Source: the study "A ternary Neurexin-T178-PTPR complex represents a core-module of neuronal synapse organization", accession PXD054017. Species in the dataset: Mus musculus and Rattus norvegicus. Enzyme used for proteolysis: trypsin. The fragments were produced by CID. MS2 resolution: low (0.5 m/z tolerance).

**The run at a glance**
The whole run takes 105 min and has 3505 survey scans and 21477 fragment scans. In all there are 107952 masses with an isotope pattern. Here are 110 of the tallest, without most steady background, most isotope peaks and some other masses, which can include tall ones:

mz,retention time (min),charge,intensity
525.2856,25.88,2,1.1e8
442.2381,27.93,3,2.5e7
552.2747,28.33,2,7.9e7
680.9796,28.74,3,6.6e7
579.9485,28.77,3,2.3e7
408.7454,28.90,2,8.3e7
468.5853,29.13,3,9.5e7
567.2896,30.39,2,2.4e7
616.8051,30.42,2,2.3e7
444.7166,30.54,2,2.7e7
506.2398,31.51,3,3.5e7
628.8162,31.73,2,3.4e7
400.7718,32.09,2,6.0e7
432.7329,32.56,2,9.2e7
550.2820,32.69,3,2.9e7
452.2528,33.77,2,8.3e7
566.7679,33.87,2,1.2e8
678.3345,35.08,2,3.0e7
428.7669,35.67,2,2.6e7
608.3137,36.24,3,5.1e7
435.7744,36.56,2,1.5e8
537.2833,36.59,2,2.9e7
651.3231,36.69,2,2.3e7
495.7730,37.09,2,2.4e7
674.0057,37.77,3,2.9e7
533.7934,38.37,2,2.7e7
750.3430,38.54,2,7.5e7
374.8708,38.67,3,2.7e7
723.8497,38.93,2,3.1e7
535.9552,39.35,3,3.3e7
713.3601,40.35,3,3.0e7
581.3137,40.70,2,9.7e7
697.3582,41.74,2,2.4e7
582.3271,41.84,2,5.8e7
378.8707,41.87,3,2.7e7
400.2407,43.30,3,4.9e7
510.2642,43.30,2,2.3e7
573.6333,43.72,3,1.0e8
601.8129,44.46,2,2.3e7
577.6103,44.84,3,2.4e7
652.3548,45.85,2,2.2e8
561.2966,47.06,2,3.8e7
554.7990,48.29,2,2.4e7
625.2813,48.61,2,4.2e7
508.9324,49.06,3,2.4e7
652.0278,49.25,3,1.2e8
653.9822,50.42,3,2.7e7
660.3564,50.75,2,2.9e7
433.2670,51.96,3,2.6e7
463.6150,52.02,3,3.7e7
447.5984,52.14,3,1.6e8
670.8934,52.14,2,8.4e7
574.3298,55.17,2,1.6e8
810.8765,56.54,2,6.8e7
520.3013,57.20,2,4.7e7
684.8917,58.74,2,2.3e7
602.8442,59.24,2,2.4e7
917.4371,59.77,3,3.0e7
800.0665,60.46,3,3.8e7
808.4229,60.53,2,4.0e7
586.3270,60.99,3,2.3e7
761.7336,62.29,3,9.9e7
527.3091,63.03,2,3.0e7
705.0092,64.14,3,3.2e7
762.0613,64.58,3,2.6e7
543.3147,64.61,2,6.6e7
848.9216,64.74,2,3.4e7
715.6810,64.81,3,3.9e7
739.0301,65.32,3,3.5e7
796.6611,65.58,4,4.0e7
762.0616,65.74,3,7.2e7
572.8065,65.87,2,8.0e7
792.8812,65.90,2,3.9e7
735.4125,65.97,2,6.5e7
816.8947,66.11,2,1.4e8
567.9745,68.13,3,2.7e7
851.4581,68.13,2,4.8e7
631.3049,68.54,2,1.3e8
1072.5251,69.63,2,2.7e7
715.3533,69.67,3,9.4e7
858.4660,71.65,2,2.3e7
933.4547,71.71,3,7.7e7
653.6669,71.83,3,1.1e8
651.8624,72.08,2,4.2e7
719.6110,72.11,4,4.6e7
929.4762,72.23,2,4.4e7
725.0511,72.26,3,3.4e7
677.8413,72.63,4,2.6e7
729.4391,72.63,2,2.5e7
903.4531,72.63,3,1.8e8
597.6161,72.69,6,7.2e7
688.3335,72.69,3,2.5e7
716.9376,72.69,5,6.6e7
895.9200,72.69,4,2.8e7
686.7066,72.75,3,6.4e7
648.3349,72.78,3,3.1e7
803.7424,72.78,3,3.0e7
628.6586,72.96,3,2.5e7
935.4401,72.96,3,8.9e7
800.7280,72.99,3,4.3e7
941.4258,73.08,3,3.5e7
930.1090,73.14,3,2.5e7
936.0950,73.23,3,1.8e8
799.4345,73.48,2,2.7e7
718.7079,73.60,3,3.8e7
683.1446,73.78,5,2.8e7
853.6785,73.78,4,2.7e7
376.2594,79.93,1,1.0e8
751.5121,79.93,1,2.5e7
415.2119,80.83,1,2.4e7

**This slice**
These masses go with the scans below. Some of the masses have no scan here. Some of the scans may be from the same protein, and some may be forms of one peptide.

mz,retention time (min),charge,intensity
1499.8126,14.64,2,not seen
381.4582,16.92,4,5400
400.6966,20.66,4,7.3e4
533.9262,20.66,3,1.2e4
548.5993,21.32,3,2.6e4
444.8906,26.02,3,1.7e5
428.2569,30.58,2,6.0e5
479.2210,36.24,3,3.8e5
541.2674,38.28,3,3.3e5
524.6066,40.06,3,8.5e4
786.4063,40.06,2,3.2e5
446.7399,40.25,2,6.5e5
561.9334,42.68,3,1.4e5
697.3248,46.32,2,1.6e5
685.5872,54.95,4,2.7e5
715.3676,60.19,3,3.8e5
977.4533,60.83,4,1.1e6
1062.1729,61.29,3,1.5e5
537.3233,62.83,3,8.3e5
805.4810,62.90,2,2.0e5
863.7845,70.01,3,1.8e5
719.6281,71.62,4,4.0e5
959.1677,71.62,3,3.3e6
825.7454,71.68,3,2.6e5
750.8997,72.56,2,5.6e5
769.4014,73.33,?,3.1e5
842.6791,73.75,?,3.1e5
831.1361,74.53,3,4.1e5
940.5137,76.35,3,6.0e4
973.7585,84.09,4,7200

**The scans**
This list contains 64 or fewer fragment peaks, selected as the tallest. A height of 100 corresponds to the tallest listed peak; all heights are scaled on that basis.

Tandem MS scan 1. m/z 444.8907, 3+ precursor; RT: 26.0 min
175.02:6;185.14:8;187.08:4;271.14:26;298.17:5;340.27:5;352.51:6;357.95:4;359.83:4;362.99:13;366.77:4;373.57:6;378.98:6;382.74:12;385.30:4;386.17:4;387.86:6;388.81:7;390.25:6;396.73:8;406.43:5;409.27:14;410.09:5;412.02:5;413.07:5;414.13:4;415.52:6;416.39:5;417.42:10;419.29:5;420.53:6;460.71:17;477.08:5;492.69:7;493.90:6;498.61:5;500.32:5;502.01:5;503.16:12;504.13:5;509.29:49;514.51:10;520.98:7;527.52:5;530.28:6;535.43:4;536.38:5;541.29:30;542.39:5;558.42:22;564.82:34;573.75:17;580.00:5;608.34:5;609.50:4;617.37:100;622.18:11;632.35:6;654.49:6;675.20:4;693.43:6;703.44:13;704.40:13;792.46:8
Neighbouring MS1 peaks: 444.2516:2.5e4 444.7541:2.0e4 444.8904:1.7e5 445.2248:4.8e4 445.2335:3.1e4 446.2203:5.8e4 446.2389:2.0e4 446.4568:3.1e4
Ion assignments:
m/z 175.02: y(1)
m/z 541.29: y(5)
m/z 271.14: y(5)(2+)
m/z 654.49: y(6)
m/z 460.71: y(8)(2+)
m/z 509.29: y(9)(2+)
m/z 573.75: y(10)(2+)
m/z 617.37: y(11)(2+)
m/z 187.08: b(2)
m/z 413.07: b(4)
m/z 792.46: b(7)
m/z 564.82: y(10)-H2O(2+)
m/z 298.17: b(3)-H2O
m/z 542.39: y(5) 13C
Leading candidate: VSEPHELPPGDR (near certain)
From: Leucine-rich repeat-containing protein 7 (Lrrc7, Q80TE7, Mus musculus)

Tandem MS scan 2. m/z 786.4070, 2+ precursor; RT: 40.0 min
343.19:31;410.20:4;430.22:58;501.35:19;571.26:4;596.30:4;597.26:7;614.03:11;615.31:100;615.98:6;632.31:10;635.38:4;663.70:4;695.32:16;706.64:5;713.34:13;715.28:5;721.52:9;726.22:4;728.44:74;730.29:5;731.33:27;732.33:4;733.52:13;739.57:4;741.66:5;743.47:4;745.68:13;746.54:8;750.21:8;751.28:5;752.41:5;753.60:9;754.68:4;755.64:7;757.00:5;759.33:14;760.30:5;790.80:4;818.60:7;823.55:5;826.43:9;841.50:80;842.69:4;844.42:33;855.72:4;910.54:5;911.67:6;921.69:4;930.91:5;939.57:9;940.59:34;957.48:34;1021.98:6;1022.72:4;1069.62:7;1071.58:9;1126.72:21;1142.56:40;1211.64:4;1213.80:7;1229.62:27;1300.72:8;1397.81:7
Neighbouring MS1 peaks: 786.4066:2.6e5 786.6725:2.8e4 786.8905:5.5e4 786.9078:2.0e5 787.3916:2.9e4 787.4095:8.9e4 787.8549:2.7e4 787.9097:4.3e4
Ion assignments:
m/z 343.19: y(3)
m/z 430.22: y(4)
m/z 501.35: y(5)
m/z 615.31: y(6)
m/z 728.44: y(7)
m/z 841.50: y(8)
m/z 940.59: y(9)
m/z 1069.62: y(10)
m/z 1126.72: y(11)
m/z 1213.80: y(12)
m/z 1300.72: y(13)
m/z 715.28: y(14)(2+)
m/z 632.31: b(7)
m/z 731.33: b(8)
m/z 844.42: b(9)
m/z 957.48: b(10)
m/z 1071.58: b(11)
m/z 1142.56: b(12)
m/z 1229.62: b(13)
m/z 1397.81: b(15)
m/z 597.26: y(6)-H2O
m/z 823.55: y(8)-H2O
m/z 713.34: b(8)-H2O
m/z 826.43: b(9)-H2O
m/z 939.57: b(10)-H2O
m/z 1211.64: b(13)-H2O
m/z 732.33: b(8) 13C
m/z 842.69: y(8) 13C
Leading candidate: AAESSGEVLINASPAR (near certain)
From: IQ motif and SEC7 domain-containing protein 3 (Iqsec3, Q3UHJ6, Mus musculus)

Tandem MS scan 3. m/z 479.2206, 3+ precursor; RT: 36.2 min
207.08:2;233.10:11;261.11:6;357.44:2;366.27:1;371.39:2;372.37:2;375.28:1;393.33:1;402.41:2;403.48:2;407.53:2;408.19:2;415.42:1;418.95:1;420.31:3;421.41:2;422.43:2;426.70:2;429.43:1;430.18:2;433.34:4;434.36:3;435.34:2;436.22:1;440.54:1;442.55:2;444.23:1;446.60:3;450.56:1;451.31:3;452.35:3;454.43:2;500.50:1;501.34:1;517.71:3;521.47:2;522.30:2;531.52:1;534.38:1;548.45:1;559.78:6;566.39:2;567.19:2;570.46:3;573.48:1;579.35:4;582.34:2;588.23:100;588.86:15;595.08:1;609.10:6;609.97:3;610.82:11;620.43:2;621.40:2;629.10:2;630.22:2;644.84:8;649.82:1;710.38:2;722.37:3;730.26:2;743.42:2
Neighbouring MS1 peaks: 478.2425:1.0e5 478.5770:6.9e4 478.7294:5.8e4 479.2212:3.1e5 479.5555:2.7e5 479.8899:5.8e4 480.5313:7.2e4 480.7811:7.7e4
Ion assignments:
m/z 567.19: y(5)
m/z 446.60: y(8)(2+)
m/z 559.78: y(10)(2+)
m/z 644.84: y(12)(2+)
m/z 261.11: b(2)
m/z 233.10: a(2)
m/z 588.23: y(11)(2+) or b(11)(2+)
Leading candidate: FLGPEHGMSSMSR (near certain)
From: Leucine-rich repeat-containing protein 7 (Lrrc7, Q80TE7, Mus musculus)

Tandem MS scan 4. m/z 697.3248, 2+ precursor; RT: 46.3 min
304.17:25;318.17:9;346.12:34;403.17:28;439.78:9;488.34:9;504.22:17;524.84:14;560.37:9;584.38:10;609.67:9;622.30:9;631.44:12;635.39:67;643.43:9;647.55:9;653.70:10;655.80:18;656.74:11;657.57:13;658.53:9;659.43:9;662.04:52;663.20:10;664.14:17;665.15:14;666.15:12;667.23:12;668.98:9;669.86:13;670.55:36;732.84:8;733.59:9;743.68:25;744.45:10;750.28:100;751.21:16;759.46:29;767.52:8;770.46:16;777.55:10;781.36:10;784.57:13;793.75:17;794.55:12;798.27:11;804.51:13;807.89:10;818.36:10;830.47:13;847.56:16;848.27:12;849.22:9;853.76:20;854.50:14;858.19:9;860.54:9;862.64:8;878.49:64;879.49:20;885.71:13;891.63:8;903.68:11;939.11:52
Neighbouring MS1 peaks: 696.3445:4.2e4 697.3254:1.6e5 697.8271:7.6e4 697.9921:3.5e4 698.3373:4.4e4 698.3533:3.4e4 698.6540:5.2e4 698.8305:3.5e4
Ion assignments:
m/z 304.17: y(2)
m/z 504.22: y(4)
m/z 635.39: y(5)
m/z 750.28: y(6)
m/z 878.49: y(7)
m/z 346.12: b(3)
m/z 403.17: b(4)
m/z 759.46: b(7)
m/z 318.17: a(3)
m/z 751.21: y(6) 13C
m/z 879.49: y(7) 13C
Leading candidate: (-17.03)-QYAGLKDMAEER (near certain)
From: Spectrin beta chain, erythrocytic (Sptb, P15508, Mus musculus)

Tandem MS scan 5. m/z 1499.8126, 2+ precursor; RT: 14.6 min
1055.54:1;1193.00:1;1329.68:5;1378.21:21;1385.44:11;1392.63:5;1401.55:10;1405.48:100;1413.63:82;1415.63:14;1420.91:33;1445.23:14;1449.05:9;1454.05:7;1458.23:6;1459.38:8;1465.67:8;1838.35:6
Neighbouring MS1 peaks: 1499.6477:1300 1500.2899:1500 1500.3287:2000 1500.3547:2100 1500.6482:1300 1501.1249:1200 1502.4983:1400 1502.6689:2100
Ion assignments: no ion series assigned
Leading candidate: unknown

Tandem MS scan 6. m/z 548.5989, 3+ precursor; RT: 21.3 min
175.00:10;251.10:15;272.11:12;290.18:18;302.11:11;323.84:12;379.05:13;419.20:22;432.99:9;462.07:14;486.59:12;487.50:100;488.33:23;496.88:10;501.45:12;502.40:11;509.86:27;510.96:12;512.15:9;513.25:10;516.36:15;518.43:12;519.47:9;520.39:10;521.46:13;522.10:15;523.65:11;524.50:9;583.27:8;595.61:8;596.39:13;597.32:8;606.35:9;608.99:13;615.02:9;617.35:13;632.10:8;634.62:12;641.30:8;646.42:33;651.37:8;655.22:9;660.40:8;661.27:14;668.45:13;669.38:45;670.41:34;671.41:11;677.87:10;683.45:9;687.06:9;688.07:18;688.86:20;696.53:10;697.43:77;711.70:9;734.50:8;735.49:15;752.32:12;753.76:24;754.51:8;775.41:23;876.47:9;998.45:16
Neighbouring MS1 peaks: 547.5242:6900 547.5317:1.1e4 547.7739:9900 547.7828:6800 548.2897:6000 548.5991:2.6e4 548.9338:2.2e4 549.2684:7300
Ion assignments:
m/z 175.00: y(1)
m/z 290.18: y(2)
m/z 419.20: y(3)
m/z 646.42: y(5)
m/z 323.84: y(5)(2+)
m/z 775.41: y(6)
m/z 617.35: y(11)(2+)
m/z 697.43: y(12)(2+)
m/z 251.10: b(2)
m/z 998.45: b(9)
m/z 677.87: b(12)(2+)
m/z 735.49: b(13)(2+)
m/z 272.11: y(2)-H2O
m/z 752.32: b(7)-H2O
Leading candidate: HLC(+57.02)QGSSVEVKEDR (near certain)
From: Cullin-9 (Cul9, Q80TT8, Mus musculus)

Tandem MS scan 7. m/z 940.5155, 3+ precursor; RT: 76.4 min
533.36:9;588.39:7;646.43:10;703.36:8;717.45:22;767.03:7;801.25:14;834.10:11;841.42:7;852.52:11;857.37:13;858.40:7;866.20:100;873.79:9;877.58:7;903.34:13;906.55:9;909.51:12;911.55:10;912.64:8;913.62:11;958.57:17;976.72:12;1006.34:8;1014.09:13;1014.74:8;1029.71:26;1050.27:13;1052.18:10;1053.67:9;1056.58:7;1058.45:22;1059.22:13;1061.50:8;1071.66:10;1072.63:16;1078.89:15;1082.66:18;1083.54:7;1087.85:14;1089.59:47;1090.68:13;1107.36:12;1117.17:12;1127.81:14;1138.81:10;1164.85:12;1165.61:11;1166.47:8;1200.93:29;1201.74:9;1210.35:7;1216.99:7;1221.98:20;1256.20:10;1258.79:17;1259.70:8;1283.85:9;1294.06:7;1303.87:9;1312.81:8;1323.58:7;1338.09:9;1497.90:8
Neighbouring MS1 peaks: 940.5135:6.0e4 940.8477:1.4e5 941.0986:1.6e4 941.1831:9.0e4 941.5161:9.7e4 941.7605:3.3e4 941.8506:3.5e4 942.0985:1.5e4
Ion assignments:
m/z 533.36: y(5)
m/z 646.43: y(6)
m/z 717.45: y(7)
m/z 1029.71: y(10)
m/z 1258.79: y(12)
m/z 866.20: y(16)(2+)
m/z 1303.87: y(24)(2+)
m/z 588.39: b(5)
m/z 877.58: b(8)
m/z 976.72: b(9)
m/z 1089.59: b(10)
m/z 1052.18: b(19)(2+)
m/z 1087.85: b(20)(2+)
m/z 1294.06: b(24)(2+)
m/z 958.57: b(9)-H2O
m/z 1071.66: b(10)-H2O
m/z 1072.63: b(10)-NH3
m/z 1078.89: b(20)-H2O(2+)
m/z 913.62: y(9)-NH3 or y(17)-H2O(2+)
m/z 1090.68: b(10) 13C
m/z 1259.70: y(12) 13C
Leading candidate: NVNFLTSTVIPEFVTQVNVALDALSK (very likely)
From: Catenin alpha-3 (Ctnna3, Q65CL1, Mus musculus)

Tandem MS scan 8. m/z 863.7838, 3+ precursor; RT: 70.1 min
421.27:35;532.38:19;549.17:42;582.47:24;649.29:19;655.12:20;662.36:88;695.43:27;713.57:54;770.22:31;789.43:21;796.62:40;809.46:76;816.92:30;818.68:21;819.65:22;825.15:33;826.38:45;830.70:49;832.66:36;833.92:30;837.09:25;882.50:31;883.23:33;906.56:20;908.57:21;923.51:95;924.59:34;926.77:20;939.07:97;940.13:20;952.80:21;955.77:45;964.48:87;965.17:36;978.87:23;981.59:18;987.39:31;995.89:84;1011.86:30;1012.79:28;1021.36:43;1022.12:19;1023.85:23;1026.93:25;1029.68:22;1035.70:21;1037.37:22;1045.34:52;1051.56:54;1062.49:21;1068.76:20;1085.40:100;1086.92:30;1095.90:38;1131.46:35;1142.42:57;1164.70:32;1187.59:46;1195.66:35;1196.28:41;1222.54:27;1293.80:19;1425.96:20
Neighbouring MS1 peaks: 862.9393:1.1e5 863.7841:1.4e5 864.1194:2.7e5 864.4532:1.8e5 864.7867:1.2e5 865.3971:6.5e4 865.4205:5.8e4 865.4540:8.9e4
Ion assignments:
m/z 421.27: y(3)
m/z 549.17: y(4)
m/z 662.36: y(5)
m/z 809.46: y(6)
m/z 923.51: y(7)
m/z 1051.56: y(8)
m/z 1164.70: y(9)
m/z 1293.80: y(10)
m/z 818.68: y(13)(2+)
m/z 882.50: y(14)(2+)
m/z 939.07: y(15)(2+)
m/z 995.89: y(16)(2+)
m/z 1045.34: y(17)(2+)
m/z 1095.90: y(18)(2+)
m/z 1131.46: y(19)(2+)
m/z 1195.66: y(20)(2+)
m/z 826.38: b(8)
m/z 649.29: b(12)(2+)
m/z 713.57: b(13)(2+)
m/z 770.22: b(14)(2+)
m/z 833.92: b(15)(2+)
m/z 964.48: b(17)(2+)
m/z 1021.36: b(18)(2+)
m/z 1085.40: b(19)(2+)
m/z 1142.42: b(20)(2+)
m/z 1222.54: b(21)(2+)
m/z 906.56: y(7)-NH3
m/z 924.59: y(7) 13C
Leading candidate: AQEATVLLKDNLELQNFLQNC(+57.02)K (very likely)
From: Spectrin beta chain, erythrocytic (Sptb, P15508, Mus musculus)

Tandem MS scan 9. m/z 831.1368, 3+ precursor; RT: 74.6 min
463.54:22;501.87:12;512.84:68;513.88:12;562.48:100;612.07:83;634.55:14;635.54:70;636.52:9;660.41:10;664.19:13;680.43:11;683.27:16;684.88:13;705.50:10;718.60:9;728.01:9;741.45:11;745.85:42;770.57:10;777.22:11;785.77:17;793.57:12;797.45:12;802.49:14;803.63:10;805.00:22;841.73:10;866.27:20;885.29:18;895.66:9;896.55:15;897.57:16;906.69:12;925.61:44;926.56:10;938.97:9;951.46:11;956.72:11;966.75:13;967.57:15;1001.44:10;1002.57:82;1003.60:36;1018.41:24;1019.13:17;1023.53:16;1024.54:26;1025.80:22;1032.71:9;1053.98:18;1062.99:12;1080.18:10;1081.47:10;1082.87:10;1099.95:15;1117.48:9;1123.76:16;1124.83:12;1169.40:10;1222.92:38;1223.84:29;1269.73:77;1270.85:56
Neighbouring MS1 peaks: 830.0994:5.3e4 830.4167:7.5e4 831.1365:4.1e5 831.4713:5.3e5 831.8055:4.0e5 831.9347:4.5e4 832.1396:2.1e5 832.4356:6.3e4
Ion assignments:
m/z 634.55: y(4)
m/z 705.50: y(5)
m/z 1002.57: y(8)
m/z 1269.73: y(11)
m/z 635.54: y(11)(2+)
m/z 684.88: y(12)(2+)
m/z 741.45: b(6)
m/z 925.61: b(8)
m/z 463.54: b(8)(2+)
m/z 1024.54: b(9)
m/z 512.84: b(9)(2+)
m/z 1123.76: b(10)
m/z 562.48: b(10)(2+)
m/z 1222.92: b(11)
m/z 612.07: b(11)(2+)
m/z 660.41: b(12)(2+)
m/z 745.85: b(14)(2+)
m/z 926.56: b(8) 13C
m/z 1003.60: y(8) 13C
m/z 1124.83: b(10) 13C
m/z 1223.84: b(11) 13C
m/z 1270.85: y(11) 13C
Leading candidate: HYIVDLLAVVVPAVPTVAWLC(+57.02)R (near certain)
From: Syntaphilin (Snph, Q80U23, Mus musculus)

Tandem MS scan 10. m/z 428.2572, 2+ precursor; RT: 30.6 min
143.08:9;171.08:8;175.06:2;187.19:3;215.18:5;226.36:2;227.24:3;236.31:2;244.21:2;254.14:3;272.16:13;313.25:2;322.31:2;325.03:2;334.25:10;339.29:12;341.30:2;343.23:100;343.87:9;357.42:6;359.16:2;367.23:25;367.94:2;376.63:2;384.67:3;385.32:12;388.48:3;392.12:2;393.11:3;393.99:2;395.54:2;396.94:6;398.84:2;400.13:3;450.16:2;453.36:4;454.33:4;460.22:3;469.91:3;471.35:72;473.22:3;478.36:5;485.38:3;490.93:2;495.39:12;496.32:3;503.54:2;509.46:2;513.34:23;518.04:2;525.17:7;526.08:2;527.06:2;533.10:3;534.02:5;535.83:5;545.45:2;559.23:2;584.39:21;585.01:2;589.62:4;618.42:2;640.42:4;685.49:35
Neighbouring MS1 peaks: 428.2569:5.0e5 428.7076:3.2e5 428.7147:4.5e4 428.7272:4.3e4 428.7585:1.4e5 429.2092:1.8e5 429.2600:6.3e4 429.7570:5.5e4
Ion assignments:
m/z 175.06: y(1)
m/z 343.23: y(3)
m/z 471.35: y(4)
m/z 584.39: y(5)
m/z 685.49: y(6)
m/z 171.08: b(2)
m/z 272.16: b(3)
m/z 385.32: b(4)
m/z 513.34: b(5)
m/z 334.25: y(6)-H2O(2+)
m/z 254.14: b(3)-H2O
m/z 367.23: b(4)-H2O
m/z 495.39: b(5)-H2O
m/z 143.08: a(2)
m/z 485.38: a(5)
Leading candidate: GITLQPAR (near certain)
From: Leucine-rich repeat-containing protein 7 (Lrrc7, Q80TE7, Mus musculus)

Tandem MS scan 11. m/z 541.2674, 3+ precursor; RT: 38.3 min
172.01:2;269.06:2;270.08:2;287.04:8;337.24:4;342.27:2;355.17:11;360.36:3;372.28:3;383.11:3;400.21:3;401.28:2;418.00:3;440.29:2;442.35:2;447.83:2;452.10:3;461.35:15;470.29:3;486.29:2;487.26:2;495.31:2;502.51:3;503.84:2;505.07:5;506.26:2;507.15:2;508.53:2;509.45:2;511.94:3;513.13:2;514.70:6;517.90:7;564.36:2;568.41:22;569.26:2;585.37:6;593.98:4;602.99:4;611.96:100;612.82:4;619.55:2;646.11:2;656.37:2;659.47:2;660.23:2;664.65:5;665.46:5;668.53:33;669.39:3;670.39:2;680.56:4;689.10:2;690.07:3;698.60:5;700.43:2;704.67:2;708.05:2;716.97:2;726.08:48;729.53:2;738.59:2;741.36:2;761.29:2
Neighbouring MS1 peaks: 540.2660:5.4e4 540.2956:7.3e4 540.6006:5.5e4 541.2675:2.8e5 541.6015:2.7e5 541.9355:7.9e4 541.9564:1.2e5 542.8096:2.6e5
Ion assignments:
m/z 461.35: y(8)(2+)
m/z 568.41: y(10)(2+)
m/z 611.96: y(11)(2+)
m/z 668.53: y(12)(2+)
m/z 726.08: y(13)(2+)
m/z 287.04: b(3)
m/z 400.21: b(4)
Leading candidate: GNDLSTISDTSPMKR (near certain)
From: Voltage-dependent P/Q-type calcium channel subunit alpha-1A (Cacna1a, P97445, Mus musculus)

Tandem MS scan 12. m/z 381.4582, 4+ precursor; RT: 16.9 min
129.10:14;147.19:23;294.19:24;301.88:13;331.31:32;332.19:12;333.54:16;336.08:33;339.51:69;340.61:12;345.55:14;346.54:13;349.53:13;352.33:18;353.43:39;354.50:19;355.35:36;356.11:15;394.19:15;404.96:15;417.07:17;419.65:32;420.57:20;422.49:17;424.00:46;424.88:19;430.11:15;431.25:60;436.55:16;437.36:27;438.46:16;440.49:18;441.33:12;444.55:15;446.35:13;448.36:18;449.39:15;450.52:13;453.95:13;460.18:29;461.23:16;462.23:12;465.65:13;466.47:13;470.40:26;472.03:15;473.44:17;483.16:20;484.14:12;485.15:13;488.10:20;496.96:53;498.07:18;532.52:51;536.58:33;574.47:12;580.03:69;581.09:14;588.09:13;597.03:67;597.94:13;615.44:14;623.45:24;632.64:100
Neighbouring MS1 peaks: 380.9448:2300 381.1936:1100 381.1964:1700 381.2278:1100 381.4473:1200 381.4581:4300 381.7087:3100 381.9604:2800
Ion assignments:
m/z 147.19: y(1)
m/z 331.31: y(3)
m/z 460.18: y(4)
m/z 345.55: y(7)(2+)
m/z 472.03: y(9)(2+)
m/z 536.58: y(10)(2+)
m/z 580.03: y(11)(2+)
m/z 615.44: y(12)(2+)
m/z 294.19: b(2)
m/z 496.96: b(9)(2+)
m/z 532.52: b(10)(2+)
m/z 355.35: b(10)(3+)
m/z 597.03: b(11)(2+)
m/z 632.64: b(12)(2+)
m/z 129.10: a(1) or y(1)-H2O
Leading candidate: RHASERPSAAEAIK (near certain)
From: Kinase non-catalytic C-lobe domain-containing protein 1 (Kndc1, Q0KK55, Mus musculus)

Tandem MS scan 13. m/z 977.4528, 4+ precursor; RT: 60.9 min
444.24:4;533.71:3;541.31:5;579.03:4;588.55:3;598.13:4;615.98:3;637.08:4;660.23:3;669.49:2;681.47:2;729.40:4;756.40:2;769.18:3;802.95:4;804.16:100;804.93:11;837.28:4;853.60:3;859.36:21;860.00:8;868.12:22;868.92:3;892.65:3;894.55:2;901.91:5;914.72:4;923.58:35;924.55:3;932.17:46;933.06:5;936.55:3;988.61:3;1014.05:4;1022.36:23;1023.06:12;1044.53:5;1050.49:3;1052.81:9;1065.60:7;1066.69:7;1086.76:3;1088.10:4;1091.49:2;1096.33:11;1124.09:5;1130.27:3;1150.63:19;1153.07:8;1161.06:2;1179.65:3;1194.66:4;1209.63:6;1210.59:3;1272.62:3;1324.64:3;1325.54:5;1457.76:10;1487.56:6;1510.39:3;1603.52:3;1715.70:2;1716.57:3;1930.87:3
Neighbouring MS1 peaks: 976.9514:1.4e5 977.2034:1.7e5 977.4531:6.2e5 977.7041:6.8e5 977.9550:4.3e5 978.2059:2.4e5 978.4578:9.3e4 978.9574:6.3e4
Ion assignments:
m/z 444.24: y(4)
m/z 541.31: y(5)
m/z 669.49: y(6)
m/z 853.60: y(8)
m/z 1065.60: y(10)
m/z 1194.66: y(11)
m/z 804.16: y(15)(2+)
m/z 868.12: y(16)(2+)
m/z 932.17: y(17)(2+)
m/z 988.61: y(18)(2+)
m/z 1052.81: y(19)(2+)
m/z 1096.33: y(20)(2+)
m/z 1153.07: y(21)(2+)
m/z 837.28: b(8)
m/z 1324.64: b(12)
m/z 1487.56: b(13)
m/z 1715.70: b(15)
m/z 1930.87: b(17)
m/z 1022.36: b(18)(2+)
m/z 1150.63: b(20)(2+)
Leading candidate: YDEEGGGEEDQDYDLSQLQQPDTVEPDAIKPVGIR isolated at M+1 (likely)
From: Cadherin-2 (Cdh2, P15116, Mus musculus), if the peptide is right

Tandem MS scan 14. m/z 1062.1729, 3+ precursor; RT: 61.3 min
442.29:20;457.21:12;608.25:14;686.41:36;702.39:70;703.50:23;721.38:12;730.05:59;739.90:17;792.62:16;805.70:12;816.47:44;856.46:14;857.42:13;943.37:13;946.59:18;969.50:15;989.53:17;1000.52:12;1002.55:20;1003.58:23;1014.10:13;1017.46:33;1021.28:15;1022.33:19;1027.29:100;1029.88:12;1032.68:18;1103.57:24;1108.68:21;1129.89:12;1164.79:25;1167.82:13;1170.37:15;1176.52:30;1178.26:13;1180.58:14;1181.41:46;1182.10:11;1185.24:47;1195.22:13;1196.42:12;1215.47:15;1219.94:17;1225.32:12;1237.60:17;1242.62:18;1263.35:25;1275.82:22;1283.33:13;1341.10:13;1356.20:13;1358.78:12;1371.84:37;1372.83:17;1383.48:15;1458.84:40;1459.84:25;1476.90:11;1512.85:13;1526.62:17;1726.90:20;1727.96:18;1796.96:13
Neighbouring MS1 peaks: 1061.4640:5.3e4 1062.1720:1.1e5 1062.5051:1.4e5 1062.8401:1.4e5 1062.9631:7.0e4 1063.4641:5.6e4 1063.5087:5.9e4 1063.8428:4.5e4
Ion assignments:
m/z 442.29: y(4)
m/z 702.39: y(6)
m/z 816.47: y(7)
m/z 1002.55: y(8)
m/z 1371.84: y(12)
m/z 686.41: y(12)(2+)
m/z 1458.84: y(13)
m/z 730.05: y(13)(2+)
m/z 1108.68: y(20)(2+)
m/z 856.46: b(8)
m/z 969.50: b(9)
m/z 1512.85: b(14)
m/z 1726.90: b(16)
m/z 1185.24: b(22)(2+)
m/z 1180.58: b(11)-H2O
m/z 1237.60: b(12)-H2O
m/z 703.50: y(6) 13C
m/z 1372.83: y(12) 13C
m/z 1459.84: y(13) 13C
m/z 1727.96: b(16) 13C
Leading candidate: TPSQQSNILDNGQEDVSPSGQWNPYPLGR (very likely)
From: Leucine-rich repeat-containing protein 7 (Lrrc7, Q80TE7, Mus musculus)

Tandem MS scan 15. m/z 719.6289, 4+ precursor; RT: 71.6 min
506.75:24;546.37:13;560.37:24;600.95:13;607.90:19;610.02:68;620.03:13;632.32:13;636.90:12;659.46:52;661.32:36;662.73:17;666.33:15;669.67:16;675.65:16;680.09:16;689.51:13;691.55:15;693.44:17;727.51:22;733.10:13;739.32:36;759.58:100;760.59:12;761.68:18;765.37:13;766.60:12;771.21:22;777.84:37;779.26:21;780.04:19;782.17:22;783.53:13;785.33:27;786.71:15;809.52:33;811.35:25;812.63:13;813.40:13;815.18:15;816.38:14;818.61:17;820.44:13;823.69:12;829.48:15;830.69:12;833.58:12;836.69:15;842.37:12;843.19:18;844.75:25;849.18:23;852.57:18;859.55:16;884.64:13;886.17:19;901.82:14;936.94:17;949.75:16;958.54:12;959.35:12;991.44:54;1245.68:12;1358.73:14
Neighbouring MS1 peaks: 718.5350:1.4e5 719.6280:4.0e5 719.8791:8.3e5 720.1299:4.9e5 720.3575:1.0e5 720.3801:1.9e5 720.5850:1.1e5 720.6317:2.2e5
Ion assignments:
m/z 666.33: y(5)
m/z 991.44: y(8)
m/z 610.02: y(10)(2+)
m/z 659.46: y(11)(2+)
m/z 759.58: y(13)(2+)
m/z 844.75: y(15)(2+)
m/z 739.32: y(20)(3+)
m/z 777.84: y(21)(3+)
m/z 546.37: b(5)
m/z 661.32: b(6)
m/z 1245.68: b(12)
m/z 1358.73: b(13)
m/z 680.09: b(13)(2+)
m/z 829.48: b(16)(2+)
m/z 959.35: b(9) or y(17)(2+)
Leading candidate: FAILTDPNSNDGLVTVVKPIDFETNR (near certain)
From: Cadherin-2 (Cdh2, P15116, Mus musculus)

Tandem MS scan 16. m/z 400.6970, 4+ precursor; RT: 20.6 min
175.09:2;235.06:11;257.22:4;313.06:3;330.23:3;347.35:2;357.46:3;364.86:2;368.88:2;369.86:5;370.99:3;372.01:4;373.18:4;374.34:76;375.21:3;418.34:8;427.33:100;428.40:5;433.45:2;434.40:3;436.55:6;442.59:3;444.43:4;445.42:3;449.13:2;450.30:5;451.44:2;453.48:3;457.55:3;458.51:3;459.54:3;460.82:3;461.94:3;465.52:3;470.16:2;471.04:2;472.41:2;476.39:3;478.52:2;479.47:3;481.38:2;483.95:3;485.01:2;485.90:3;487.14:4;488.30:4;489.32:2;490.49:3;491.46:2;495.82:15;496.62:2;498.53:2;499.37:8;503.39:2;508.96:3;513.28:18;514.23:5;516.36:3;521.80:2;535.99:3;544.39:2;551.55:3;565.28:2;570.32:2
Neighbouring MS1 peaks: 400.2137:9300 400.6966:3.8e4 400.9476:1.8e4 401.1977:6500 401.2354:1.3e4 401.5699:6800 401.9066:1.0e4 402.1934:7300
Ion assignments:
m/z 175.09: y(1)
m/z 513.28: y(5)
m/z 374.34: y(7)(2+)
m/z 495.82: y(13)(3+)
m/z 427.33: b(7)(2+)
m/z 514.23: y(5) 13C
Leading candidate: DRHSELDPHPSGPR (near certain)
From: Syntaphilin (Snph, Q80U23, Mus musculus)

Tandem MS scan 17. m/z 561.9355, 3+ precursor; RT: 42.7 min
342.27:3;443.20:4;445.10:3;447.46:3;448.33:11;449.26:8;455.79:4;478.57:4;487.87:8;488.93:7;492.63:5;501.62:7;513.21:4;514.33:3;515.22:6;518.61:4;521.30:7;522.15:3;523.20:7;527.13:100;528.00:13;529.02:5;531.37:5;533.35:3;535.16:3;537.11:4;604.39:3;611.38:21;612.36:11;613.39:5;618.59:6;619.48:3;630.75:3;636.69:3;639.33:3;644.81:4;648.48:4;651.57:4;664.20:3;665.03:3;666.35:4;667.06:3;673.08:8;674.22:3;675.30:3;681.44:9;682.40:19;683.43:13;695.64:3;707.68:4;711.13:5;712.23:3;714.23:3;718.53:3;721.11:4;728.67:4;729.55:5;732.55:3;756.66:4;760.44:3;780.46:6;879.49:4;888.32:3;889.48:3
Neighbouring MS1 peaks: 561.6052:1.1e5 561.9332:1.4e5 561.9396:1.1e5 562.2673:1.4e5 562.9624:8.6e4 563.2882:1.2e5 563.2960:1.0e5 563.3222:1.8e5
Ion assignments:
m/z 448.33: y(3)
m/z 611.38: y(4)
m/z 682.40: y(5)
m/z 729.55: b(7)
m/z 527.13: y(8)-H2O(2+)
m/z 612.36: y(4) 13C
Leading candidate: GN(+0.98)ALKEDC(+57.02)IAYIC(+57.02)R (very likely)
From: Misshapen-like kinase 1 (Mink1, Q9JM52, Mus musculus)

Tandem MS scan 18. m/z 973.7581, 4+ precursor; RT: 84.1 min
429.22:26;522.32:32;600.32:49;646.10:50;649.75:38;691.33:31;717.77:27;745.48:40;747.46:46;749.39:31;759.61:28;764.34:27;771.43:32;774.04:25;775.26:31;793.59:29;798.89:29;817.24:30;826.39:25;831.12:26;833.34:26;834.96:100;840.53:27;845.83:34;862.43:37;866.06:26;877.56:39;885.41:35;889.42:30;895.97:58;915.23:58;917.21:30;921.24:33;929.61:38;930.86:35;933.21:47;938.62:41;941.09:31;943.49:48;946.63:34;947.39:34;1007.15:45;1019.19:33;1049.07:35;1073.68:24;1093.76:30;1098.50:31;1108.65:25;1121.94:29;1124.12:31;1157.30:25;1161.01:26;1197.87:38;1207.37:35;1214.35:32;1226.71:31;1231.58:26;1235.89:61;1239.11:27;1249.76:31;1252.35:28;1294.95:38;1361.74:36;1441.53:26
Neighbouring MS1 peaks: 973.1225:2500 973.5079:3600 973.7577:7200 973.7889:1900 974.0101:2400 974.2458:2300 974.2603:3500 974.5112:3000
Ion assignments:
m/z 522.32: y(4)
m/z 749.39: y(6)
m/z 1294.95: y(11)
m/z 1207.37: y(21)(2+)
m/z 1235.89: y(22)(2+)
m/z 600.32: b(5)
m/z 747.46: b(6)
m/z 1108.65: b(9)
m/z 1161.01: b(21)(2+)
m/z 862.43: b(7) or y(7)
Leading candidate: DAWNIFDFVTVLGSITDILVTEFGNNFINLSFLR isolated at M+1 (very likely)
From: Voltage-dependent P/Q-type calcium channel subunit alpha-1A (Cacna1a, P97445, Mus musculus)

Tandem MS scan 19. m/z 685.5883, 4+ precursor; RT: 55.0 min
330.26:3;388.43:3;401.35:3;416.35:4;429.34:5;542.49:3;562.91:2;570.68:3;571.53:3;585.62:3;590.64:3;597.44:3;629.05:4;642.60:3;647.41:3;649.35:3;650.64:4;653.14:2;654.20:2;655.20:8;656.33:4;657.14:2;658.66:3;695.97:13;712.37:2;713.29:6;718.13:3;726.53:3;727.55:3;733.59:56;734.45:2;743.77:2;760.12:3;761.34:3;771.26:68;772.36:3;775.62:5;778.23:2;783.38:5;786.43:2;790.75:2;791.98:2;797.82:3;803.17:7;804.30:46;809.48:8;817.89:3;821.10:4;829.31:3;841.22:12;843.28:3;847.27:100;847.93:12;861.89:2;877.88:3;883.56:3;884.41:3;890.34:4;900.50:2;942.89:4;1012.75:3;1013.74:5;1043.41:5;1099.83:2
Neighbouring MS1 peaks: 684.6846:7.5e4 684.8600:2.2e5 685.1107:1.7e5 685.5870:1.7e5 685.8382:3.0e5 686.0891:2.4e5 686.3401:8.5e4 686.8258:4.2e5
Ion assignments:
m/z 416.35: y(4)
m/z 775.62: y(7)
m/z 695.97: y(18)(3+)
m/z 733.59: y(19)(3+)
m/z 804.30: y(21)(3+)
m/z 847.27: y(22)(3+)
m/z 330.26: b(3)
m/z 429.34: b(4)
m/z 542.49: b(5)
m/z 726.53: b(7)
m/z 841.22: y(22)-H2O(3+)
Leading candidate: AEEVILAEDETDVEQRHPFDGALR (near certain)
From: Voltage-dependent P/Q-type calcium channel subunit alpha-1A (Cacna1a, P97445, Mus musculus)

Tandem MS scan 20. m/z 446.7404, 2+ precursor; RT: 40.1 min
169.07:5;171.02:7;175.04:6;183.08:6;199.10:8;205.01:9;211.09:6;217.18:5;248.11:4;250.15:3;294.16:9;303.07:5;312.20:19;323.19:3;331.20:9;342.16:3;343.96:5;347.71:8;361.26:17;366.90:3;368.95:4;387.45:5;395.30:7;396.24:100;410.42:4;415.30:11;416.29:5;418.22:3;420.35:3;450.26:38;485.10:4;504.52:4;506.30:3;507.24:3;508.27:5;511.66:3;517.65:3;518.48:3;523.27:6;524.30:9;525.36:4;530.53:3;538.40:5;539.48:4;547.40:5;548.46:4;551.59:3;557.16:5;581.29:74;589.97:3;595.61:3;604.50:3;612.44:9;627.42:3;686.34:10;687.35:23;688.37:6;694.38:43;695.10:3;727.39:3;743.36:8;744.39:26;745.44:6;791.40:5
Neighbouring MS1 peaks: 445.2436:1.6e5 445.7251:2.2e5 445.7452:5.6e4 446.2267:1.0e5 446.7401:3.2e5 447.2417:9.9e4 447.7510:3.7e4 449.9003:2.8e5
Ion assignments:
m/z 175.04: y(1)
m/z 450.26: y(3)
m/z 581.29: y(4)
m/z 694.38: y(5)
m/z 791.40: y(6)
m/z 396.24: y(6)(2+)
m/z 199.10: b(2)
m/z 312.20: b(3)
m/z 294.16: b(3)-H2O
m/z 415.30: a(4)
Leading candidate: TPLMFQR (near certain)
From: Voltage-dependent P/Q-type calcium channel subunit alpha-1A (Cacna1a, P97445, Mus musculus) (or a close relative)

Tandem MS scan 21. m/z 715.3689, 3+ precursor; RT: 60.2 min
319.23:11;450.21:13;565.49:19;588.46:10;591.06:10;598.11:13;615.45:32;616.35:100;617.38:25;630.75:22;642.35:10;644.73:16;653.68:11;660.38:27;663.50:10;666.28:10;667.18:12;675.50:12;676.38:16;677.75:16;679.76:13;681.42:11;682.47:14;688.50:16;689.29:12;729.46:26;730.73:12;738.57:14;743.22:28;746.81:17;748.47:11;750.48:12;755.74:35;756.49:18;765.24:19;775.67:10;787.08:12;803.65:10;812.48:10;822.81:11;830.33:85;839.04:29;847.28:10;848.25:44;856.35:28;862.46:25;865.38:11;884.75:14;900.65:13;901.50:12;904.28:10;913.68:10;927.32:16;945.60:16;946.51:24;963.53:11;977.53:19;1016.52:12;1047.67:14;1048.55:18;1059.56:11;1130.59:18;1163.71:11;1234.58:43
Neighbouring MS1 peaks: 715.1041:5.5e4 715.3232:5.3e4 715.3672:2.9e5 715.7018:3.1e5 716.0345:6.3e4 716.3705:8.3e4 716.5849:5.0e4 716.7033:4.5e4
Ion assignments:
m/z 319.23: y(3)
m/z 616.35: y(6)
m/z 729.46: y(7)
m/z 830.33: y(8)
m/z 644.73: y(13)(2+)
m/z 743.22: y(15)(2+)
m/z 848.25: y(17)(2+)
m/z 963.53: y(19)(2+)
m/z 450.21: b(4)
m/z 660.38: b(6)
m/z 856.35: b(8)
m/z 927.32: b(9)
m/z 913.68: b(18)(2+)
m/z 812.48: y(8)-H2O
m/z 755.74: b(15)-H2O(2+)
m/z 617.38: y(6) 13C
Leading candidate: SMC(+57.02)APLPVAAQSTTLPSLSGR (very likely)
From: Leucine-rich repeat-containing protein 7 (Lrrc7, Q80TE7, Mus musculus)

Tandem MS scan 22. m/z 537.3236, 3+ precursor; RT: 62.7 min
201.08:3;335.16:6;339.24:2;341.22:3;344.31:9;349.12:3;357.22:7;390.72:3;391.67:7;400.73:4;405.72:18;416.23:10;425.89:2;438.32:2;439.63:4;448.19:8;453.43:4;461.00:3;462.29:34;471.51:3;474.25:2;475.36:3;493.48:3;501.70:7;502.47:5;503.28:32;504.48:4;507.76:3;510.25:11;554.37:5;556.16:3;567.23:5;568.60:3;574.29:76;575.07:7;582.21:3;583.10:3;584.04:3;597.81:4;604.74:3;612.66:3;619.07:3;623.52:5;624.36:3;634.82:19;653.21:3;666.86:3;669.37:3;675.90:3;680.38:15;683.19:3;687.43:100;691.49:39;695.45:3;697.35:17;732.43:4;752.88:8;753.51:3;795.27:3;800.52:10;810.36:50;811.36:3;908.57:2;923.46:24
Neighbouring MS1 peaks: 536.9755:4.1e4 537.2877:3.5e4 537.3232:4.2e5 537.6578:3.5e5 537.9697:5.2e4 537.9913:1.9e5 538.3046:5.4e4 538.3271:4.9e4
Ion assignments:
m/z 810.36: y(7)
m/z 405.72: y(7)(2+)
m/z 923.46: y(8)
m/z 462.29: y(8)(2+)
m/z 687.43: b(7)
m/z 344.31: b(7)(2+)
m/z 800.52: b(8)
m/z 695.45: y(6)-H2O
m/z 811.36: y(7) 13C
Leading candidate: KVTASLSLPDPQILK (near certain)
From: Progranulin (Grn, P23785, Rattus norvegicus)

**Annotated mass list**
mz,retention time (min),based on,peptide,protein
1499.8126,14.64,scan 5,not assigned,-
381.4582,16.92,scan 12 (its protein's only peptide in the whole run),RHASERPSAAEAIK,Kndc1 (rests on one peptide)
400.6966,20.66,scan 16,DRHSELDPHPSGPR,Snph
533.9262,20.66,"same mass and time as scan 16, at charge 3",DRHSELDPHPSGPR,Snph
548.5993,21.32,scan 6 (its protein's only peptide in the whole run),HLC(+57.02)QGSSVEVKEDR,Cul9 (rests on one peptide)
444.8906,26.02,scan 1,VSEPHELPPGDR,Lrrc7
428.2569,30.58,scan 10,GITLQPAR,Lrrc7
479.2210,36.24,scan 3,FLGPEHGMSSMSR,Lrrc7
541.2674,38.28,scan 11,GNDLSTISDTSPMKR,Cacna1a
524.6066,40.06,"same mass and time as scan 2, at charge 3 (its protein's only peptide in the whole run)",AAESSGEVLINASPAR,Iqsec3 (rests on one peptide)
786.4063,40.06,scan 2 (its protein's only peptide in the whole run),AAESSGEVLINASPAR,Iqsec3 (rests on one peptide)
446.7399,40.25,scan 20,TPLMFQR,Cacna1a (or a close relative)
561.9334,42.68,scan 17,GN(+0.98)ALKEDC(+57.02)IAYIC(+57.02)R,Mink1
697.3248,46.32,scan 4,(-17.03)-QYAGLKDMAEER,Sptb
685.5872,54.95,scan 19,AEEVILAEDETDVEQRHPFDGALR,Cacna1a
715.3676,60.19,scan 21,SMC(+57.02)APLPVAAQSTTLPSLSGR,Lrrc7
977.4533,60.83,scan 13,YDEEGGGEEDQDYDLSQLQQPDTVEPDAIKPVGIR isolated at M+1 (uncertain),"Cdh2, if the peptide is right"
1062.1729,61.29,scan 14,TPSQQSNILDNGQEDVSPSGQWNPYPLGR,Lrrc7
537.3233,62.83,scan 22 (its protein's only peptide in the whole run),KVTASLSLPDPQILK,Grn (rests on one peptide)
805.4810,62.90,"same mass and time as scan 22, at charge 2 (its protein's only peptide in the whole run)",KVTASLSLPDPQILK,Grn (rests on one peptide)
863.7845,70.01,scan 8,AQEATVLLKDNLELQNFLQNC(+57.02)K,Sptb
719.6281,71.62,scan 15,FAILTDPNSNDGLVTVVKPIDFETNR,Cdh2
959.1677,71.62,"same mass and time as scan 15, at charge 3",FAILTDPNSNDGLVTVVKPIDFETNR,Cdh2
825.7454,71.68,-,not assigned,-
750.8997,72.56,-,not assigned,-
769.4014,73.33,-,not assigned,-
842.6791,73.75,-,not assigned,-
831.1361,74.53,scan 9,HYIVDLLAVVVPAVPTVAWLC(+57.02)R,Snph
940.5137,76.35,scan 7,NVNFLTSTVIPEFVTQVNVALDALSK,Ctnna3
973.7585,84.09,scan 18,DAWNIFDFVTVLGSITDILVTEFGNNFINLSFLR isolated at M+1,Cacna1a

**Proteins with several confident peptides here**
- Scans 1, 3, 10, 14 and 21: 5 peptides of Leucine-rich repeat-containing protein 7 (Lrrc7, Q80TE7, Mus musculus). These scans cover residues 491-498, 539-559, 984-996, 1131-1142 and 1286-1314 of its 1490 residues.
- Scans 4 and 8: 2 peptides of Spectrin beta chain, erythrocytic (Sptb, P15508, Mus musculus). These scans cover residues 1255-1276 and 1663-1674 of its 2128 residues.
- Scans 9 and 16: 2 peptides of Syntaphilin (Snph, Q80U23, Mus musculus). These scans cover residues 344-357 and 426-447 of its 495 residues.
- Scans 11, 18, 19 and 20: 4 peptides of Voltage-dependent P/Q-type calcium channel subunit alpha-1A (Cacna1a, P97445, Mus musculus). These scans cover residues 401-424, 1579-1612, 1935-1941 and 2061-2075 of its 2368 residues. 1 of the peptides could also come from a close relative.